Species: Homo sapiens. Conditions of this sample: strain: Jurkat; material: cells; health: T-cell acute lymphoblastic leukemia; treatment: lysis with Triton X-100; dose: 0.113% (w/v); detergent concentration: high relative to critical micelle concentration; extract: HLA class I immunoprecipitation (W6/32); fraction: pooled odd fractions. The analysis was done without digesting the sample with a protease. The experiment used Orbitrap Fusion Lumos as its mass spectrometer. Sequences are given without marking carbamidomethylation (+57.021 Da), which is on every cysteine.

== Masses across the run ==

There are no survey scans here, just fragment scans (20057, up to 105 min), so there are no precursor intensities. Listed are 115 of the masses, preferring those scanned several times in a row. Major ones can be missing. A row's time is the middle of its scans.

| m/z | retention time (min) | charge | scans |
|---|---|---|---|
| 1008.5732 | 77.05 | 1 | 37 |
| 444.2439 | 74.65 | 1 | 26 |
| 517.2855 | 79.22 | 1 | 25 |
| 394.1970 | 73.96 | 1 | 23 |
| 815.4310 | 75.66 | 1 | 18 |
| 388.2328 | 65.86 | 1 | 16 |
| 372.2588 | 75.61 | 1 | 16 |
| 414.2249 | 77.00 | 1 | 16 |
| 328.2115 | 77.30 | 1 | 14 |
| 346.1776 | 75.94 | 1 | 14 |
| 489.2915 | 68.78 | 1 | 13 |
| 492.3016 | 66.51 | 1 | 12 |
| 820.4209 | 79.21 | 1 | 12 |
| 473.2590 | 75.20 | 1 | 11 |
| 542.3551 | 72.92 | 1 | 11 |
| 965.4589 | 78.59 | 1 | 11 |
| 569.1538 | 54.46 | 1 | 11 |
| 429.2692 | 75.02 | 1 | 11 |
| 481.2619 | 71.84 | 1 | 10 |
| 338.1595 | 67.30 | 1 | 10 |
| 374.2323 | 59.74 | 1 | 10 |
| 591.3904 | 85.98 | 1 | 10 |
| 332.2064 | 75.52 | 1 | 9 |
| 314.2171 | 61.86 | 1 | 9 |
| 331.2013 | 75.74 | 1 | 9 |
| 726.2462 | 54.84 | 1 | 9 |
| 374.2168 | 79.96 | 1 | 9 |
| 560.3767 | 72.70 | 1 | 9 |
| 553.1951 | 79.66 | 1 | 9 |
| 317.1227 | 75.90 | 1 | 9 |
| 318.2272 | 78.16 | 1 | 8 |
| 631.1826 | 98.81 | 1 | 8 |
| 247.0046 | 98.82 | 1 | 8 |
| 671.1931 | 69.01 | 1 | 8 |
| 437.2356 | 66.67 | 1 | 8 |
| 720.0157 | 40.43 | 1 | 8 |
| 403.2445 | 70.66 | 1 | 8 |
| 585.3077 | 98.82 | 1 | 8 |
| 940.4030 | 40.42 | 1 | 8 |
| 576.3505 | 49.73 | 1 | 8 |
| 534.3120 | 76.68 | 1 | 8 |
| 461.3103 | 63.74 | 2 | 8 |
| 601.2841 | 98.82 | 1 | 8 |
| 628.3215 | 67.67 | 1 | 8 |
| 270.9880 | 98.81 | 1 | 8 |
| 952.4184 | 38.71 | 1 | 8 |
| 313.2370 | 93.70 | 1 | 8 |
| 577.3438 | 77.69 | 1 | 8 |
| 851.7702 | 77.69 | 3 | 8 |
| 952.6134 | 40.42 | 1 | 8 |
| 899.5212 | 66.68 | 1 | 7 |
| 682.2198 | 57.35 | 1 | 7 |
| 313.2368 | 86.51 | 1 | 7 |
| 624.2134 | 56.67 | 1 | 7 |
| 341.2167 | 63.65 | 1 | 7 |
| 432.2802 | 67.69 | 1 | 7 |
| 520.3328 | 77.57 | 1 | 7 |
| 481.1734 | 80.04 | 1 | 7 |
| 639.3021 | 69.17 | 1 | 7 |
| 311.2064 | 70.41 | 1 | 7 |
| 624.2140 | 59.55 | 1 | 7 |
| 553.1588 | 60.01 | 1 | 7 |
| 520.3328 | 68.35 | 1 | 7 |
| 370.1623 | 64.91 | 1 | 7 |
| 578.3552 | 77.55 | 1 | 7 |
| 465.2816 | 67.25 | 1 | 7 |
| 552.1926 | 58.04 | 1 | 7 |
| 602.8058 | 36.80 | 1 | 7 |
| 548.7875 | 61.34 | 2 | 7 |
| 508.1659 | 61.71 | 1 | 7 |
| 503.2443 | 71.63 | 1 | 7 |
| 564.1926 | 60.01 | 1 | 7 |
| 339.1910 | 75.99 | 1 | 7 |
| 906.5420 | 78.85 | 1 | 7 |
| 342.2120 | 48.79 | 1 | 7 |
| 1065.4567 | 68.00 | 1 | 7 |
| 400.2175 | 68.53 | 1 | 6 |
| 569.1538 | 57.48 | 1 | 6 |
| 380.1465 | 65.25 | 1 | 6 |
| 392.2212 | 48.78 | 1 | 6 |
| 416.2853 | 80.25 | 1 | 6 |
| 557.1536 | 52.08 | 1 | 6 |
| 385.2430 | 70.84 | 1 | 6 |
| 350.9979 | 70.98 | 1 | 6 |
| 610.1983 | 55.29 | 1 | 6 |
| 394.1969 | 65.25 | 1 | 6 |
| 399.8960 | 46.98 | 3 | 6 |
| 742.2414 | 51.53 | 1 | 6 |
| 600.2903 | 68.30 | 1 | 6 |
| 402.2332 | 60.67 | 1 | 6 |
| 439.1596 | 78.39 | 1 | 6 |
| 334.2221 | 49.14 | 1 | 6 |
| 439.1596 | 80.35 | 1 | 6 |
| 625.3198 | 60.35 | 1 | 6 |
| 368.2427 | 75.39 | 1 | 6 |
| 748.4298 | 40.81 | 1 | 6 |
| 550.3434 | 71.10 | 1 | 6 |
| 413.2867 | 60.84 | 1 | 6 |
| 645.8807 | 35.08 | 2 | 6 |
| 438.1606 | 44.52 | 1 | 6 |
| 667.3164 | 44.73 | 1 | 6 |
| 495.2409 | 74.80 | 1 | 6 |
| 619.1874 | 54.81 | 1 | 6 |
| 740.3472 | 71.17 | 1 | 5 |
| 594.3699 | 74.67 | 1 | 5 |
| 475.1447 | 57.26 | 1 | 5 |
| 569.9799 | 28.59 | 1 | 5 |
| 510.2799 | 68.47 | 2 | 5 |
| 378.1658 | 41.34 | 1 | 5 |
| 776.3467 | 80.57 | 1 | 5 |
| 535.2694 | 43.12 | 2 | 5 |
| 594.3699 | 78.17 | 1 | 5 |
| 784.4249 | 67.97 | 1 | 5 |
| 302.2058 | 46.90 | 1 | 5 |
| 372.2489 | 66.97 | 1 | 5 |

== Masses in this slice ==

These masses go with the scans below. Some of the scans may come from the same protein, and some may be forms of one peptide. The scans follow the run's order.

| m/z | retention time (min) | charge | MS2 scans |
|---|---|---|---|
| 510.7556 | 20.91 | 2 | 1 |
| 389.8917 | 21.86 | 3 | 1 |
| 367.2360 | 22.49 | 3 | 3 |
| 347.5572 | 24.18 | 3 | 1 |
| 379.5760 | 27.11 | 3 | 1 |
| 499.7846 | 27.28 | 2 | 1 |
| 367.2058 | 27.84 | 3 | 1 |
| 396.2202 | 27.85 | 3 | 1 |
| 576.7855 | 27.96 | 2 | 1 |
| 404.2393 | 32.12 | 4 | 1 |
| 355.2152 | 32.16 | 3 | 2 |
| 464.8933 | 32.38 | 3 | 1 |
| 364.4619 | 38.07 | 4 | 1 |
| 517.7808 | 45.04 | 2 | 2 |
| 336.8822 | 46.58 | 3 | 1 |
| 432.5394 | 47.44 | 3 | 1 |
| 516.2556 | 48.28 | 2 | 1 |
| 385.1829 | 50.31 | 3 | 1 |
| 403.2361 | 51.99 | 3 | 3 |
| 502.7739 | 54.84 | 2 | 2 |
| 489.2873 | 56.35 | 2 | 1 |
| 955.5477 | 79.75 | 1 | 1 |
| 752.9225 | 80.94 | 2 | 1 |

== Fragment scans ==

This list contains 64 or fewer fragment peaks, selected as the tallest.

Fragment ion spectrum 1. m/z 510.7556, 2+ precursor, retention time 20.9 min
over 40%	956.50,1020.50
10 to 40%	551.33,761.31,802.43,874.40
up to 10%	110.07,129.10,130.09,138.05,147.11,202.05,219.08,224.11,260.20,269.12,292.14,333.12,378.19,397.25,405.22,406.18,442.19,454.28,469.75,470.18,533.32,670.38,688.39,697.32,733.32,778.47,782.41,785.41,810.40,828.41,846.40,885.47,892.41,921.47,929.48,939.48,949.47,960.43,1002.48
Proposed sequence: AM[+15.9949]NHPGHLK (almost certain)
From: Dihydrofolate reductase (DHFR, P00374)
Marked peaks:
110.07: imm. H
129.10: y1-H2O
130.09: y1-NH3
147.11: y1
219.08: b2
260.20: y2
269.12: b3-CH4SO
292.14: internal HPG
333.12: b3
397.25: y3
405.22: internal PGHL
406.18: b4-CH4SO
442.19: a4
454.28: y4
470.18: b4
551.33: y5
688.39: y6
697.32: b7-CH4SO
733.32: a7
761.31: b7
785.41: y7-NH3
802.43: y7
810.40: b8-CH4SO
846.40: a8
874.40: b8
885.47: y8-CH4SO
949.47: y8
1020.50: precursor

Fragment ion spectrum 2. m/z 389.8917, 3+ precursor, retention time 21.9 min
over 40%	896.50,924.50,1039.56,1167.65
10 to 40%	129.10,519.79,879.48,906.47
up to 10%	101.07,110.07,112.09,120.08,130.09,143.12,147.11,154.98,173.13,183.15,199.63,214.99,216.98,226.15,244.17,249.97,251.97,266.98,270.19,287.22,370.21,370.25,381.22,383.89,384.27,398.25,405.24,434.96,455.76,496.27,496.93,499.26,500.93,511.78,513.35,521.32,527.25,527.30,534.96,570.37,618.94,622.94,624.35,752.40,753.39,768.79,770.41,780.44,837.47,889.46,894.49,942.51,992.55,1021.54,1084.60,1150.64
Proposed sequence: RLQPERGSPK (almost certain)
From: Apoptotic chromatin condensation inducer in the nucleus (ACIN1, Q9UKV3)
Marked peaks:
101.07: imm. Q
112.09: imm. R-NH3
129.10: y1-H2O
130.09: y1-NH3
147.11: y1
199.63: b3(2+)
226.15: y2-H2O
244.17: y2
270.19: b2
370.21: y4-H2O
370.25: a3
381.22: b3-NH3
383.89: precursor-H2O(3+)
398.25: b3
527.25: internal PERGS
527.30: y5-NH3
624.35: b5
752.40: y7-H2O
753.39: y7-NH3
770.41: y7
780.44: b6
837.47: b7
896.50: a8
924.50: b8
1021.54: b9
1167.65: precursor

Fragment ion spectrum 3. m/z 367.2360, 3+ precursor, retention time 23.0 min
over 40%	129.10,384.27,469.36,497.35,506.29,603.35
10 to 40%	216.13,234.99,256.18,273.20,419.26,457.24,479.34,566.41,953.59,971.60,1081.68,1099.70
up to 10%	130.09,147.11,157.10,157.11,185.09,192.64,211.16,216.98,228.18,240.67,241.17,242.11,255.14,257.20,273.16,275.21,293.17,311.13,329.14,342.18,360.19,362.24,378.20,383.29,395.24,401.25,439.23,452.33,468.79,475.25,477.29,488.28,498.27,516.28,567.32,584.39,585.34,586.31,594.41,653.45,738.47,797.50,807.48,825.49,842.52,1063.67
Proposed sequence: RVKLPSGSKK (almost certain)
From: Large ribosomal subunit protein uL2 (RPL8, P62917)
Marked peaks:
129.10: y1-H2O
130.09: y1-NH3
147.11: y1
157.10: internal PS-CO
185.09: internal PS
192.64: b3(2+)
216.13: internal SK
228.18: a2
240.67: b4-NH3(2+)
242.11: internal PSG
255.14: internal GSK-H2O
256.18: b2
257.20: y2-H2O
273.16: internal GSK
275.21: y2
293.17: y6-H2O(2+)
329.14: internal PSGS
360.19: internal SGSK
362.24: y3
384.27: b3
401.25: y4-H2O
419.26: y4
457.24: internal PSGSK
469.36: a4
477.29: b9(2+)
479.34: b4-H2O
488.28: y5-H2O
497.35: b4
506.29: y5
566.41: a5
585.34: y6-H2O
594.41: b5
603.35: y6
738.47: b7
797.50: a8
807.48: b8-H2O
825.49: b8
953.59: b9

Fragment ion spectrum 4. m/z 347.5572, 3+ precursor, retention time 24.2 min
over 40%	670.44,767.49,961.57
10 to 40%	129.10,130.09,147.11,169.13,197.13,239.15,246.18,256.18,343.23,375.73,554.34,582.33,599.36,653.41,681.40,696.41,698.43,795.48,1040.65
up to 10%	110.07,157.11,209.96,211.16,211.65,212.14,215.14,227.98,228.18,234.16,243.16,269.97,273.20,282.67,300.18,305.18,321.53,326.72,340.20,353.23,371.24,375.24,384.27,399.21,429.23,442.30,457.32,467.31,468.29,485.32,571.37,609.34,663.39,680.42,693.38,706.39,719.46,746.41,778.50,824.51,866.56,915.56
Proposed sequence: RVKTNVPVK (almost certain)
From: RNA-binding protein Raly (RALY, Q9UKM9)
Marked peaks:
129.10: y1-H2O
130.09: y1-NH3
147.11: y1
169.13: internal VP-CO
197.13: internal VP
228.18: a2
234.16: b4-H2O(2+)
239.15: b2-NH3
243.16: b4(2+)
246.18: y2
256.18: b2
300.18: b5(2+)
343.23: y3
384.27: b3
442.30: y4
457.32: a4
467.31: b4-H2O
468.29: b4-NH3
485.32: b4
571.37: a5
582.33: b5-NH3
599.36: b5
670.44: a6
680.42: b6-H2O
681.40: b6-NH3
698.43: b6
767.49: a7
795.48: b7
1040.65: precursor

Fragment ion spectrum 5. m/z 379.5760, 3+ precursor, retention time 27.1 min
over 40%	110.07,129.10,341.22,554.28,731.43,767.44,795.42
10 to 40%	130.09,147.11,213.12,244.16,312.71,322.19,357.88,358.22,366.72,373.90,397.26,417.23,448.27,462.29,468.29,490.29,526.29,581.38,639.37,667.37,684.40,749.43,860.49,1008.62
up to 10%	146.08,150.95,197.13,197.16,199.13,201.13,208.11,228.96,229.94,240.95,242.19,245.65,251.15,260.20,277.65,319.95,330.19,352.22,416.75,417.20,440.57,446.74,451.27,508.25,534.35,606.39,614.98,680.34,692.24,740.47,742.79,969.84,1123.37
Proposed sequence: KLKGEIAHLK (almost certain)
From: Centrosomal protein of 55 kDa (CEP55, Q53EZ4)
Marked peaks:
110.07: imm. H
129.10: y1-H2O
130.09: y1-NH3
147.11: y1
199.13: y3(2+)
242.19: b2
260.20: y2
322.19: internal IAH
373.90: precursor-NH3(3+)
397.26: y3
448.27: y8(2+)
451.27: y4-NH3
468.29: y4
581.38: y5
740.47: b7
749.43: y7-H2O
767.44: y7
860.49: b8-NH3
1008.62: y9

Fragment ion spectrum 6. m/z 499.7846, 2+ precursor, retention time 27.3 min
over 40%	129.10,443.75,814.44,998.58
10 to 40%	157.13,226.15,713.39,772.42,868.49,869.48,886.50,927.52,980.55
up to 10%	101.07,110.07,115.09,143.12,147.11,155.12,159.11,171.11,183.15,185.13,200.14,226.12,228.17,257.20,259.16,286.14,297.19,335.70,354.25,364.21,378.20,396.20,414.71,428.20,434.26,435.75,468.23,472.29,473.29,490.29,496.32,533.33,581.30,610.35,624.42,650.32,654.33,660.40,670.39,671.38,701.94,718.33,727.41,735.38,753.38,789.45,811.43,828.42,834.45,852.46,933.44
Proposed sequence: ALSGHVSTVK (almost certain)
From: Inversin (INVS, Q9Y283)
Marked peaks:
110.07: imm. H
129.10: y1-H2O
147.11: y1
157.13: a2
185.13: b2
228.17: y2-H2O
335.70: y6(2+)
364.21: y7(2+)
434.26: y4
533.33: y5
670.39: y6
727.41: y7
735.38: b8-H2O
753.38: b8
814.44: y8
834.45: b9-H2O
852.46: b9
927.52: y9

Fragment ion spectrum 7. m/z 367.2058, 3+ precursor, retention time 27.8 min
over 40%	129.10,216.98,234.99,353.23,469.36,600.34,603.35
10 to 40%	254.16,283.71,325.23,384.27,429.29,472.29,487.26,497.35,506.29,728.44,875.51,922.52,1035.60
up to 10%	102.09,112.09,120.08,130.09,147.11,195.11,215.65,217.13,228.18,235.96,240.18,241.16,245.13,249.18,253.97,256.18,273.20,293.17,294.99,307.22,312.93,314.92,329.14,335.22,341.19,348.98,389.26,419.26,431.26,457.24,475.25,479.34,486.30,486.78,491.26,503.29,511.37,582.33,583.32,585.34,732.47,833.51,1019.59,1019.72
Proposed sequence: RPVM[+15.9949]PSRQI (almost certain)
From: FAS-associated factor 1 (FAF1, Q9UNN5)
Marked peaks:
112.09: imm. R-NH3
254.16: b2
325.23: a3
335.22: b3-H2O
341.19: internal PSR
353.23: b3
503.29: y4
582.33: y5-H2O
583.32: y5-NH3
600.34: y5

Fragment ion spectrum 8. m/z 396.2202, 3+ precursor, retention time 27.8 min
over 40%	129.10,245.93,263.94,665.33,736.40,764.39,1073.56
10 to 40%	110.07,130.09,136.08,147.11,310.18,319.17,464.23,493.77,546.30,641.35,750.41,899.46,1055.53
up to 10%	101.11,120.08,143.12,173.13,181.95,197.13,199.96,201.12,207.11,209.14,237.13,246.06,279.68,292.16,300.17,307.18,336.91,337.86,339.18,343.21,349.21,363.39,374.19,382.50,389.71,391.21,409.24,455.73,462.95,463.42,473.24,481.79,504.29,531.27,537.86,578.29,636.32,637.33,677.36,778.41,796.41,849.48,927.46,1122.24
Proposed sequence: ISFRHHVYK (almost certain)
From: U3 small nucleolar ribonucleoprotein protein IMP4 (IMP4, Q96G21)
Marked peaks:
101.11: imm. K
110.07: imm. H
120.08: imm. F
129.10: y1-H2O
130.09: y1-NH3
136.08: imm. Y
147.11: y1
173.13: a2
201.12: b2
292.16: y2-H2O
310.18: y2
374.19: internal HHV
389.71: b6(2+)
391.21: internal SFR
409.24: y3
493.77: y7(2+)
504.29: b4
546.30: y4
578.29: internal FRHH
641.35: b5
750.41: a6
778.41: b6
1073.56: y8

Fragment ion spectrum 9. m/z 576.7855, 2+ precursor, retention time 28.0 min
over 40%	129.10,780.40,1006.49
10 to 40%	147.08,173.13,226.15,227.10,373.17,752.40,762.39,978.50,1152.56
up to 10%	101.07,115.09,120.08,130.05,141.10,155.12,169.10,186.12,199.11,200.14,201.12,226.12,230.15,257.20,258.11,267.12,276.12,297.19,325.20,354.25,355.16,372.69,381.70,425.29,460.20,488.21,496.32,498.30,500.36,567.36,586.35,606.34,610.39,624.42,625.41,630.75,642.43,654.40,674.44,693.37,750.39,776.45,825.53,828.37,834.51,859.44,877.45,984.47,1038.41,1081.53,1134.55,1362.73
Proposed sequence: APRPPSSSPEQ (almost certain)
From: Serine/threonine-protein phosphatase 6 regulatory subunit 3 (PPP6R3, Q5H9R7)
Marked peaks:
101.07: imm. Q
130.05: y1-NH3
141.10: a2
147.08: y1
169.10: b2
199.11: internal PE-CO
227.10: internal PE
258.11: y2-H2O
276.12: y2
325.20: b3
355.16: y3-H2O
373.17: y3
381.70: b8-H2O(2+)
460.20: y4
606.34: b6
693.37: b7
752.40: a8
762.39: b8-H2O
780.40: b8
828.37: y8
859.44: b9-H2O
877.45: b9
978.50: a10
984.47: y9
1006.49: b10
1081.53: y10
1152.56: precursor

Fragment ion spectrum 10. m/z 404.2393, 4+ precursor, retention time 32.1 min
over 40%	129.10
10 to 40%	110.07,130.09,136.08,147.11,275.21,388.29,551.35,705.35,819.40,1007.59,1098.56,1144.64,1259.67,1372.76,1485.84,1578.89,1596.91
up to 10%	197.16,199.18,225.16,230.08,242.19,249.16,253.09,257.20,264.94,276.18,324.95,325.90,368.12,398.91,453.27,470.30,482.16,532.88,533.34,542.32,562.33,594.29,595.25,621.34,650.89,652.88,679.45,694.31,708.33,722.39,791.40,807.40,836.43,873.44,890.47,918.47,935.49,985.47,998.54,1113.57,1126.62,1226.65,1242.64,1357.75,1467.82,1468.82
Proposed sequence: KLLDHDNVKYLKK (almost certain)
From: Ganglioside-induced differentiation-associated protein 1 (GDAP1, Q8TB36)
Marked peaks:
110.07: imm. H
129.10: y1-H2O
130.09: y1-NH3
136.08: imm. Y
147.11: y1
225.16: b2-NH3
230.08: internal DN
242.19: b2
253.09: internal DH
257.20: y2-H2O
275.21: y2
276.18: y4(2+)
368.12: internal DHD
388.29: y3
453.27: b4-NH3
470.30: b4
482.16: internal DHDN
533.34: y4-H2O
551.35: y4
621.34: y10-H2O(2+)
679.45: y5
705.35: b6-NH3
722.39: b6
819.40: b7-NH3
836.43: b7
918.47: b8-NH3
935.49: b8
1007.59: y8
1144.64: y9
1226.65: b10
1242.64: y10-NH3
1259.67: y10
1372.76: y11
1467.82: b12
1468.82: y12-NH3
1485.84: y12

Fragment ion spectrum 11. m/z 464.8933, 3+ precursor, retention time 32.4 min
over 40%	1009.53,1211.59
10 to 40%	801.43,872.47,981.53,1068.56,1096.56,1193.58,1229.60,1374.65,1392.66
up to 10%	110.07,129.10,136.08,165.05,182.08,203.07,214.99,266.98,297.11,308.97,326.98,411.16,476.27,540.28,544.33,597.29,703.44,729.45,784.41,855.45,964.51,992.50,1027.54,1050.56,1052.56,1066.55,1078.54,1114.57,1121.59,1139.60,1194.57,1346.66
Proposed sequence: YRRLPDAHSDY (almost certain)
From: RNA-binding protein 14 (RBM14, Q96PK6)
Marked peaks:
110.07: imm. H
136.08: imm. Y
182.08: y1
203.07: internal SD
297.11: y2
411.16: internal DAHS
476.27: b3
597.29: b10-H2O(2+)
784.41: b6-NH3
801.43: b6
855.45: b7-NH3
872.47: b7
981.53: a8
992.50: b8-NH3
1009.53: b8
1068.56: a9
1078.54: b9-H2O
1096.56: b9
1193.58: b10-H2O
1194.57: b10-NH3
1211.59: b10
1229.60: y10
1392.66: precursor

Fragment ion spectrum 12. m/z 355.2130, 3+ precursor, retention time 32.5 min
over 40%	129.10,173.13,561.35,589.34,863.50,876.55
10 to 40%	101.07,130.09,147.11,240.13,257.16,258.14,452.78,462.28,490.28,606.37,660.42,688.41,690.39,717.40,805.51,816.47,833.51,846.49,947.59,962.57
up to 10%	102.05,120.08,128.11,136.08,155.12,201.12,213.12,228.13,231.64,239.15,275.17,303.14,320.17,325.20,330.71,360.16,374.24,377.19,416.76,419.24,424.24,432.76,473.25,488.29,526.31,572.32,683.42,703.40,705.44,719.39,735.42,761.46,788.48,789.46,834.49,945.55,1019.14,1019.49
Proposed sequence: TVYRGLVQK (almost certain)
From: Surfeit locus protein 2 (SURF2, Q15527)
Marked peaks:
101.07: imm. Q
129.10: y1-H2O
130.09: y1-NH3
136.08: imm. Y
147.11: y1
173.13: a2
201.12: b2
257.16: y2-H2O
258.14: y2-NH3
275.17: y2
374.24: y3
377.19: internal YRG
419.24: internal VYR
490.28: internal YRGL
683.42: y6-NH3
690.39: b6
761.46: a7
789.46: b7
846.49: y7-NH3
863.50: y7
945.55: y8-NH3
962.57: y8

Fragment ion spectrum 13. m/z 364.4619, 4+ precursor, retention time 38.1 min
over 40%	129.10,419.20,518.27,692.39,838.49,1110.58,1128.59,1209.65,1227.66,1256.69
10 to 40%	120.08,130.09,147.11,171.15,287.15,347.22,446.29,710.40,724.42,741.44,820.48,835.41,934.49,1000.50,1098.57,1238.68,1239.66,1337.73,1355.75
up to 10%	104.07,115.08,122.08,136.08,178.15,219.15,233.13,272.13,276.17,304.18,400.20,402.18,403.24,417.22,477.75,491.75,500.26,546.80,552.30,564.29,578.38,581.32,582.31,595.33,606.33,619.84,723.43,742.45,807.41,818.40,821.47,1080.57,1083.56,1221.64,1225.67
Proposed sequence: VVFRDPYRFKK (almost certain)
From: Large ribosomal subunit protein uL2 (RPL8, P62917)
Marked peaks:
120.08: imm. F
129.10: y1-H2O
130.09: y1-NH3
136.08: imm. Y
147.11: y1
171.15: a2
403.24: internal VFR
417.22: internal PYR
419.20: internal FRD
518.27: internal VFRD
546.80: y8-NH3(2+)
564.29: internal PYRF
578.38: y4
582.31: b9-NH3(2+)
595.33: internal YRFK
619.84: y9-H2O(2+)
692.39: internal PYRFK
724.42: y5-NH3
741.44: y5
821.47: y6-NH3
838.49: y6
1238.68: y9-H2O
1239.66: y9-NH3
1256.69: y9
1337.73: y10-H2O
1355.75: y10

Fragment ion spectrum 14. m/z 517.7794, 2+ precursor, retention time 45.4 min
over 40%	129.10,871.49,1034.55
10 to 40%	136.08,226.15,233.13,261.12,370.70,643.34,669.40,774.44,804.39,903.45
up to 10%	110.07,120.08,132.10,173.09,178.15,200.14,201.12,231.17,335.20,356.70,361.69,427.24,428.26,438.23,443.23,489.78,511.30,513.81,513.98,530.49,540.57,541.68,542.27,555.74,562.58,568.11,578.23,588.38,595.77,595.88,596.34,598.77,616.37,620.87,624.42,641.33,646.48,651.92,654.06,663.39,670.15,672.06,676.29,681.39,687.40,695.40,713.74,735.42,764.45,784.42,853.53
Proposed sequence: YPSAQEKVL (more likely than not) or YPSDKVNVL (less likely)
The fragments do not clearly separate these candidates.
From: 2',5'-phosphodiesterase 12 (PDE12, Q6L8Q7), if the peptide is right
Marked peaks (first sequence):
132.10: y1
136.08: imm. Y
231.17: y2
233.13: a2
261.12: b2
335.20: y6-H2O(2+)
427.24: y8-H2O(2+)
443.23: b8-H2O(2+)
616.37: y5
641.33: internal PSAQEK
676.29: b6
687.40: y6
774.44: y7
804.39: b7
871.49: y8
903.45: b8
1034.55: precursor

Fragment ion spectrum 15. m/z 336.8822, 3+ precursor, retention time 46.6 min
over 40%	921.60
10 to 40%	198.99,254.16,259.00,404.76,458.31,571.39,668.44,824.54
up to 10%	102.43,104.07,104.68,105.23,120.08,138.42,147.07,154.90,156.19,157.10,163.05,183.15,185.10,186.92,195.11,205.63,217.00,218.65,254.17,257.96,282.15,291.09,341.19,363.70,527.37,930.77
Proposed sequence: SPRPLGRLL (highly likely)
From: Suppressor APC domain-containing protein 2 (SAPCD2, Q86UD0)
Marked peaks:
157.10: a2
254.16: internal PR
341.19: b3
458.31: y4
571.39: y5
668.44: y6
824.54: y7
921.60: y8

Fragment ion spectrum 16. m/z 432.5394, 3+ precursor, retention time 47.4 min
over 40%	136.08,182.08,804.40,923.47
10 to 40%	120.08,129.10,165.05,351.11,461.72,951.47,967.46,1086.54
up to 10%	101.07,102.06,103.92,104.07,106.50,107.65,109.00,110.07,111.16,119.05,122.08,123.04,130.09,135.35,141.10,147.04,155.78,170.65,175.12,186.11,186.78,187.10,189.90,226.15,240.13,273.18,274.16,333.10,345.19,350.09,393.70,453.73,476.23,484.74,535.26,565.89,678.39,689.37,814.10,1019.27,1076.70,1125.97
Proposed sequence: FRKEAGDFYY (highly likely)
From: Transcription factor 20 (TCF20, Q9UGU0)
Marked peaks:
102.06: imm. E
120.08: imm. F
136.08: imm. Y
182.08: y1
345.19: b6(2+)
393.70: b7-H2O(2+)
476.23: b8(2+)
689.37: b6
804.40: b7
923.47: a8
951.47: b8

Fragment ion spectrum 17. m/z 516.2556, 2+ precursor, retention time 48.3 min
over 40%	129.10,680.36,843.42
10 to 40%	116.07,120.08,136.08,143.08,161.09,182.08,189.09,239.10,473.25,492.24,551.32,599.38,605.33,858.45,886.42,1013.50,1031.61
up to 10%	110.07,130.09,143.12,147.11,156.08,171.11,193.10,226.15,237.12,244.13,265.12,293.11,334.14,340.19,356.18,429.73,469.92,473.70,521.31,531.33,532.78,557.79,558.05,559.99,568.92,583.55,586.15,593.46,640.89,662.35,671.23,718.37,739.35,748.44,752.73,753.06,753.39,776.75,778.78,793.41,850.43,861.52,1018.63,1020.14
Proposed sequence: STYEKALGY (almost certain)
From: Regulator of microtubule dynamics protein 1 (RMDN1, Q96DB5)
Marked peaks:
136.08: imm. Y
143.12: internal LG-CO
161.09: a2
171.11: internal LG
182.08: y1
189.09: b2
237.12: internal TY-CO
239.10: y2
265.12: internal TY
293.11: internal YE
334.14: b3-H2O
492.24: internal YEKA
551.32: y5
662.35: y6-H2O
680.36: y6
793.41: b7
843.42: y7
850.43: b8

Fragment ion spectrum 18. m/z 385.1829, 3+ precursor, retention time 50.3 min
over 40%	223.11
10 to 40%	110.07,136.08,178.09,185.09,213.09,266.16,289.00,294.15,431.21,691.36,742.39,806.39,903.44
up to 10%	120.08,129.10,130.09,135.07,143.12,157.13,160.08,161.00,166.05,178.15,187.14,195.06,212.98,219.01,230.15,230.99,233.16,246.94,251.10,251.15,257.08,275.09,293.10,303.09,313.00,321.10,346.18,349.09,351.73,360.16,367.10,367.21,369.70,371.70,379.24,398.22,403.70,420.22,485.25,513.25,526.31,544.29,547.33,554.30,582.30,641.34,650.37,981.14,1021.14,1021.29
Proposed sequence: SYPDFLHKM[+15.9949] (almost certain)
From: Zinc finger protein 644 (ZNF644, Q9H582)
Marked peaks:
110.07: imm. H
120.08: imm. F
136.08: imm. Y
166.05: y1
185.09: internal PD-CO
213.09: internal PD
223.11: a2
230.15: y2-CH4SO
251.10: b2
251.15: internal LH
266.16: internal HK
294.15: y2
346.18: y5(2+)
360.16: internal PDF
367.21: y3-CH4SO
371.70: y6-CH4SO(2+)
379.24: internal LHK
398.22: internal FLH
403.70: y6(2+)
431.21: y3
513.25: internal DFLH
526.31: internal FLHK
544.29: y4
691.36: y5
742.39: y6-CH4SO
806.39: y6
903.44: y7

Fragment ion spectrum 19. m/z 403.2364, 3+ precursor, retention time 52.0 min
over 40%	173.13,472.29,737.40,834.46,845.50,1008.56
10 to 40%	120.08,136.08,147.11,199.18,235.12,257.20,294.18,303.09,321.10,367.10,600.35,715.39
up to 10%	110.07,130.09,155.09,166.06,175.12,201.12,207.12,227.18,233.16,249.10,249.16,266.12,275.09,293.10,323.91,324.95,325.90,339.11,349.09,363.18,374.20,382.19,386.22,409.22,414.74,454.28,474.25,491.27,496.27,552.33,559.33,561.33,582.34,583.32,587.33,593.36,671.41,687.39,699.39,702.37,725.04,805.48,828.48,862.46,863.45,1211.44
Proposed sequence: ILFPHQPLSR (almost certain)
From: WD repeat-containing protein 20 (WDR20, Q8TBZ3)
Marked peaks:
110.07: imm. H
120.08: imm. F
175.12: y1
199.18: a2
227.18: b2
363.18: internal PHQ
382.19: internal FPH
409.22: y7-NH3(2+)
454.28: y4-H2O
472.29: y4
491.27: y8(2+)
582.34: y5-H2O
583.32: y5-NH3
600.35: y5
737.40: y6
834.46: y7

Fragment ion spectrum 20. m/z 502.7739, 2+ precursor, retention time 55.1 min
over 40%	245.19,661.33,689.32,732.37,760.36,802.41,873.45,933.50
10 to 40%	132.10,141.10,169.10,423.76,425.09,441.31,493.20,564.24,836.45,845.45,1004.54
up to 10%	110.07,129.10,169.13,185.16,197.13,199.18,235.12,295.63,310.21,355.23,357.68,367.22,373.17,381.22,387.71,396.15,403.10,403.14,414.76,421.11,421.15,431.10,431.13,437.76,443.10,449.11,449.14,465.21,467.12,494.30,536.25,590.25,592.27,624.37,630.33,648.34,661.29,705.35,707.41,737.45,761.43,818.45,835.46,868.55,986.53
Proposed sequence: APEEHPVLL (almost certain)
From: Actin, cytoplasmic 2 (ACTG1, P63261) (or a close relative)
Marked peaks:
110.07: imm. H
132.10: y1
141.10: a2
169.10: b2
169.13: internal PV-CO
197.13: internal PV
235.12: internal HP
245.19: y2
310.21: internal PVL
396.15: internal EEH
441.31: y4
493.20: internal PEEH
536.25: a5
564.24: b5
590.25: internal PEEHP
661.29: b6
689.32: internal PEEHPV
707.41: y6
732.37: a7
760.36: b7
818.45: y7-H2O
836.45: y7
845.45: a8
873.45: b8
933.50: y8
1004.54: precursor

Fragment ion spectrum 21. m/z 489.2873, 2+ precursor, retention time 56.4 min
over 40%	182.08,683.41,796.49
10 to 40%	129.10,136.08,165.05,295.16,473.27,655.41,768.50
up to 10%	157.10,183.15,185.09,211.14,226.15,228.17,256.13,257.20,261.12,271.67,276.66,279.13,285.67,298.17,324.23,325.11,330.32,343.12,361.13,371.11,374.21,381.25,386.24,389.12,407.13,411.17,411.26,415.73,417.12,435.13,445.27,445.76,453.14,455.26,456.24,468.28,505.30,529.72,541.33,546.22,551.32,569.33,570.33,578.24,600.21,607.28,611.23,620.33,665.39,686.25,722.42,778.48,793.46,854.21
Proposed sequence: KVSASPLLY (almost certain)
From: Transferrin receptor protein 1 (TFRC, P02786)
Marked peaks:
136.08: imm. Y
157.10: internal SP-CO
182.08: y1
185.09: internal SP
211.14: b2-NH3
228.17: b2
256.13: internal ASP
276.66: b6-H2O(2+)
285.67: b6(2+)
295.16: y2
298.17: b3-NH3
324.23: internal PLL
386.24: b4
411.26: internal SPLL
445.27: a5
455.26: b5-H2O
456.24: b5-NH3
473.27: b5
505.30: y4
570.33: b6
655.41: a7
665.39: b7-H2O
683.41: b7
768.50: a8
778.48: b8-H2O
796.49: b8

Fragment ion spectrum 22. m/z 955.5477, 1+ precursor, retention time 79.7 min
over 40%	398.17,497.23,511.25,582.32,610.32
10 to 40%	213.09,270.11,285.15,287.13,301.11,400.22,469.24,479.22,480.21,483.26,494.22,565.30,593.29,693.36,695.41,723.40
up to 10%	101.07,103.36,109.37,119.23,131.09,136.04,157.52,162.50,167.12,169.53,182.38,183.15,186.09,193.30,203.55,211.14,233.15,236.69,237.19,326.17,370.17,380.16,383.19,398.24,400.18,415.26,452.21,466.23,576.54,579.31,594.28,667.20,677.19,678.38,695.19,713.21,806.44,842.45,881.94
Proposed sequence: LPDGQVITI (almost certain)
From: Actin, cytoplasmic 2 (ACTG1, P63261) (or a close relative)
Marked peaks:
101.07: imm. Q
183.15: a2
211.14: b2
233.15: y2
270.11: internal PDG
285.15: internal GQV
301.11: internal DGQ
326.17: b3
383.19: b4
398.17: internal PDGQ
398.24: internal GQVI
400.18: internal DGQV
483.26: a5
494.22: b5-NH3
497.23: internal PDGQV
511.25: b5
582.32: a6
593.29: b6-NH3
610.32: b6
695.41: a7
723.40: b7
806.44: b8-H2O
842.45: y8

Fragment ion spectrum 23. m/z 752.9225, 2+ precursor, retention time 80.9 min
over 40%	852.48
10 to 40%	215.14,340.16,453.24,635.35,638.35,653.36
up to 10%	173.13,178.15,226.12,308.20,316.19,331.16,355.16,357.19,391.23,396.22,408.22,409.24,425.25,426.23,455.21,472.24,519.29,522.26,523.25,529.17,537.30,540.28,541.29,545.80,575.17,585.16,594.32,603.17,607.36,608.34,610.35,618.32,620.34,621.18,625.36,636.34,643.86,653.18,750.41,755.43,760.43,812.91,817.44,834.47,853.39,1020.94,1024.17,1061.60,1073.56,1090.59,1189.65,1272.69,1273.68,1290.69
Proposed sequence: SLPQNIPPLTQTPV (almost certain)
From: Beta-casein (CSN2, P02666, Bos taurus), a common contaminant
Marked peaks:
173.13: a2
215.14: y2
226.12: internal PQ
308.20: internal IPP
316.19: y3
331.16: internal TQT
340.16: internal PQN
408.22: b4-H2O
409.24: internal PPLT
426.23: b4
453.24: internal LPQN
522.26: b5-H2O
523.25: b5-NH3
537.30: internal PPLTQ
540.28: b5
625.36: a6
635.35: b6-H2O
638.35: internal PPLTQT
653.36: b6
750.41: b7
755.43: y7
834.47: y8-H2O
852.48: y8
1061.60: b10
1189.65: b11
1272.69: b12-H2O
1273.68: b12-NH3
1290.69: b12

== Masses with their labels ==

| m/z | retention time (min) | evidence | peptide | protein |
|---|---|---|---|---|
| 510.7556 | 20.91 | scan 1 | AM[+15.9949]NHPGHLK | DHFR |
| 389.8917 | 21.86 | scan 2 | RLQPERGSPK | ACIN1 |
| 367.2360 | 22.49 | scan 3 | RVKLPSGSKK | RPL8 |
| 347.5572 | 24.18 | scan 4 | RVKTNVPVK | RALY |
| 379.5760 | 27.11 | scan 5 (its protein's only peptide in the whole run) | KLKGEIAHLK | CEP55 (rests on one peptide) |
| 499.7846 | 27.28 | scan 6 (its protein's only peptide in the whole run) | ALSGHVSTVK | INVS (rests on one peptide) |
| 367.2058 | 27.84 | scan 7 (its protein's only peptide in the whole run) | RPVM[+15.9949]PSRQI | FAF1 (rests on one peptide) |
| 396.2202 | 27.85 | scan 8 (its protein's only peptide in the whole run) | ISFRHHVYK | IMP4 (rests on one peptide) |
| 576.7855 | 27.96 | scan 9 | APRPPSSSPEQ | PPP6R3 |
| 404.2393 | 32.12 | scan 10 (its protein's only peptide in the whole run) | KLLDHDNVKYLKK | GDAP1 (rests on one peptide) |
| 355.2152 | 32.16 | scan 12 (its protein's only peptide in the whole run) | TVYRGLVQK | SURF2 (rests on one peptide) |
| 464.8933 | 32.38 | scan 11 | YRRLPDAHSDY | RBM14 |
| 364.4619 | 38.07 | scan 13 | VVFRDPYRFKK | RPL8 |
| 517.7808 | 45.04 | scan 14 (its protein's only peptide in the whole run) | YPSAQEKVL (uncertain) | PDE12, if the peptide is right (rests on one peptide) |
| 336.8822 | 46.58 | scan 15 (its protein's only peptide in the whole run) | SPRPLGRLL | SAPCD2 (rests on one peptide) |
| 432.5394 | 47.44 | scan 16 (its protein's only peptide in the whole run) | FRKEAGDFYY | TCF20 (rests on one peptide) |
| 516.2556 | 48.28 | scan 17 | STYEKALGY | RMDN1 |
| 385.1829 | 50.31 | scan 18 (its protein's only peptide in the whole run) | SYPDFLHKM[+15.9949] | ZNF644 (rests on one peptide) |
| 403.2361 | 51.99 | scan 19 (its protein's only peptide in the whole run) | ILFPHQPLSR | WDR20 (rests on one peptide) |
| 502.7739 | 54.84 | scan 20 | APEEHPVLL | ACTG1 (or a close relative) |
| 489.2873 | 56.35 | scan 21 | KVSASPLLY | TFRC |
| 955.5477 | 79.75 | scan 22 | LPDGQVITI | ACTG1 (or a close relative) |
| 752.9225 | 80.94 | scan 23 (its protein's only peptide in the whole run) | SLPQNIPPLTQTPV | CSN2 of Bos taurus, a contaminant (rests on one peptide) |

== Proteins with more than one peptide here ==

- Scans 3 and 13: 2 peptides of Large ribosomal subunit protein uL2 (RPL8, P62917). These scans cover residues 61-71 and 147-156 of its 257 residues.
- Scans 20 and 22: 2 peptides of Actin, cytoplasmic 2 (ACTG1, P63261). These scans cover residues 97-105 and 242-250 of its 375 residues. Each could also come from a close relative.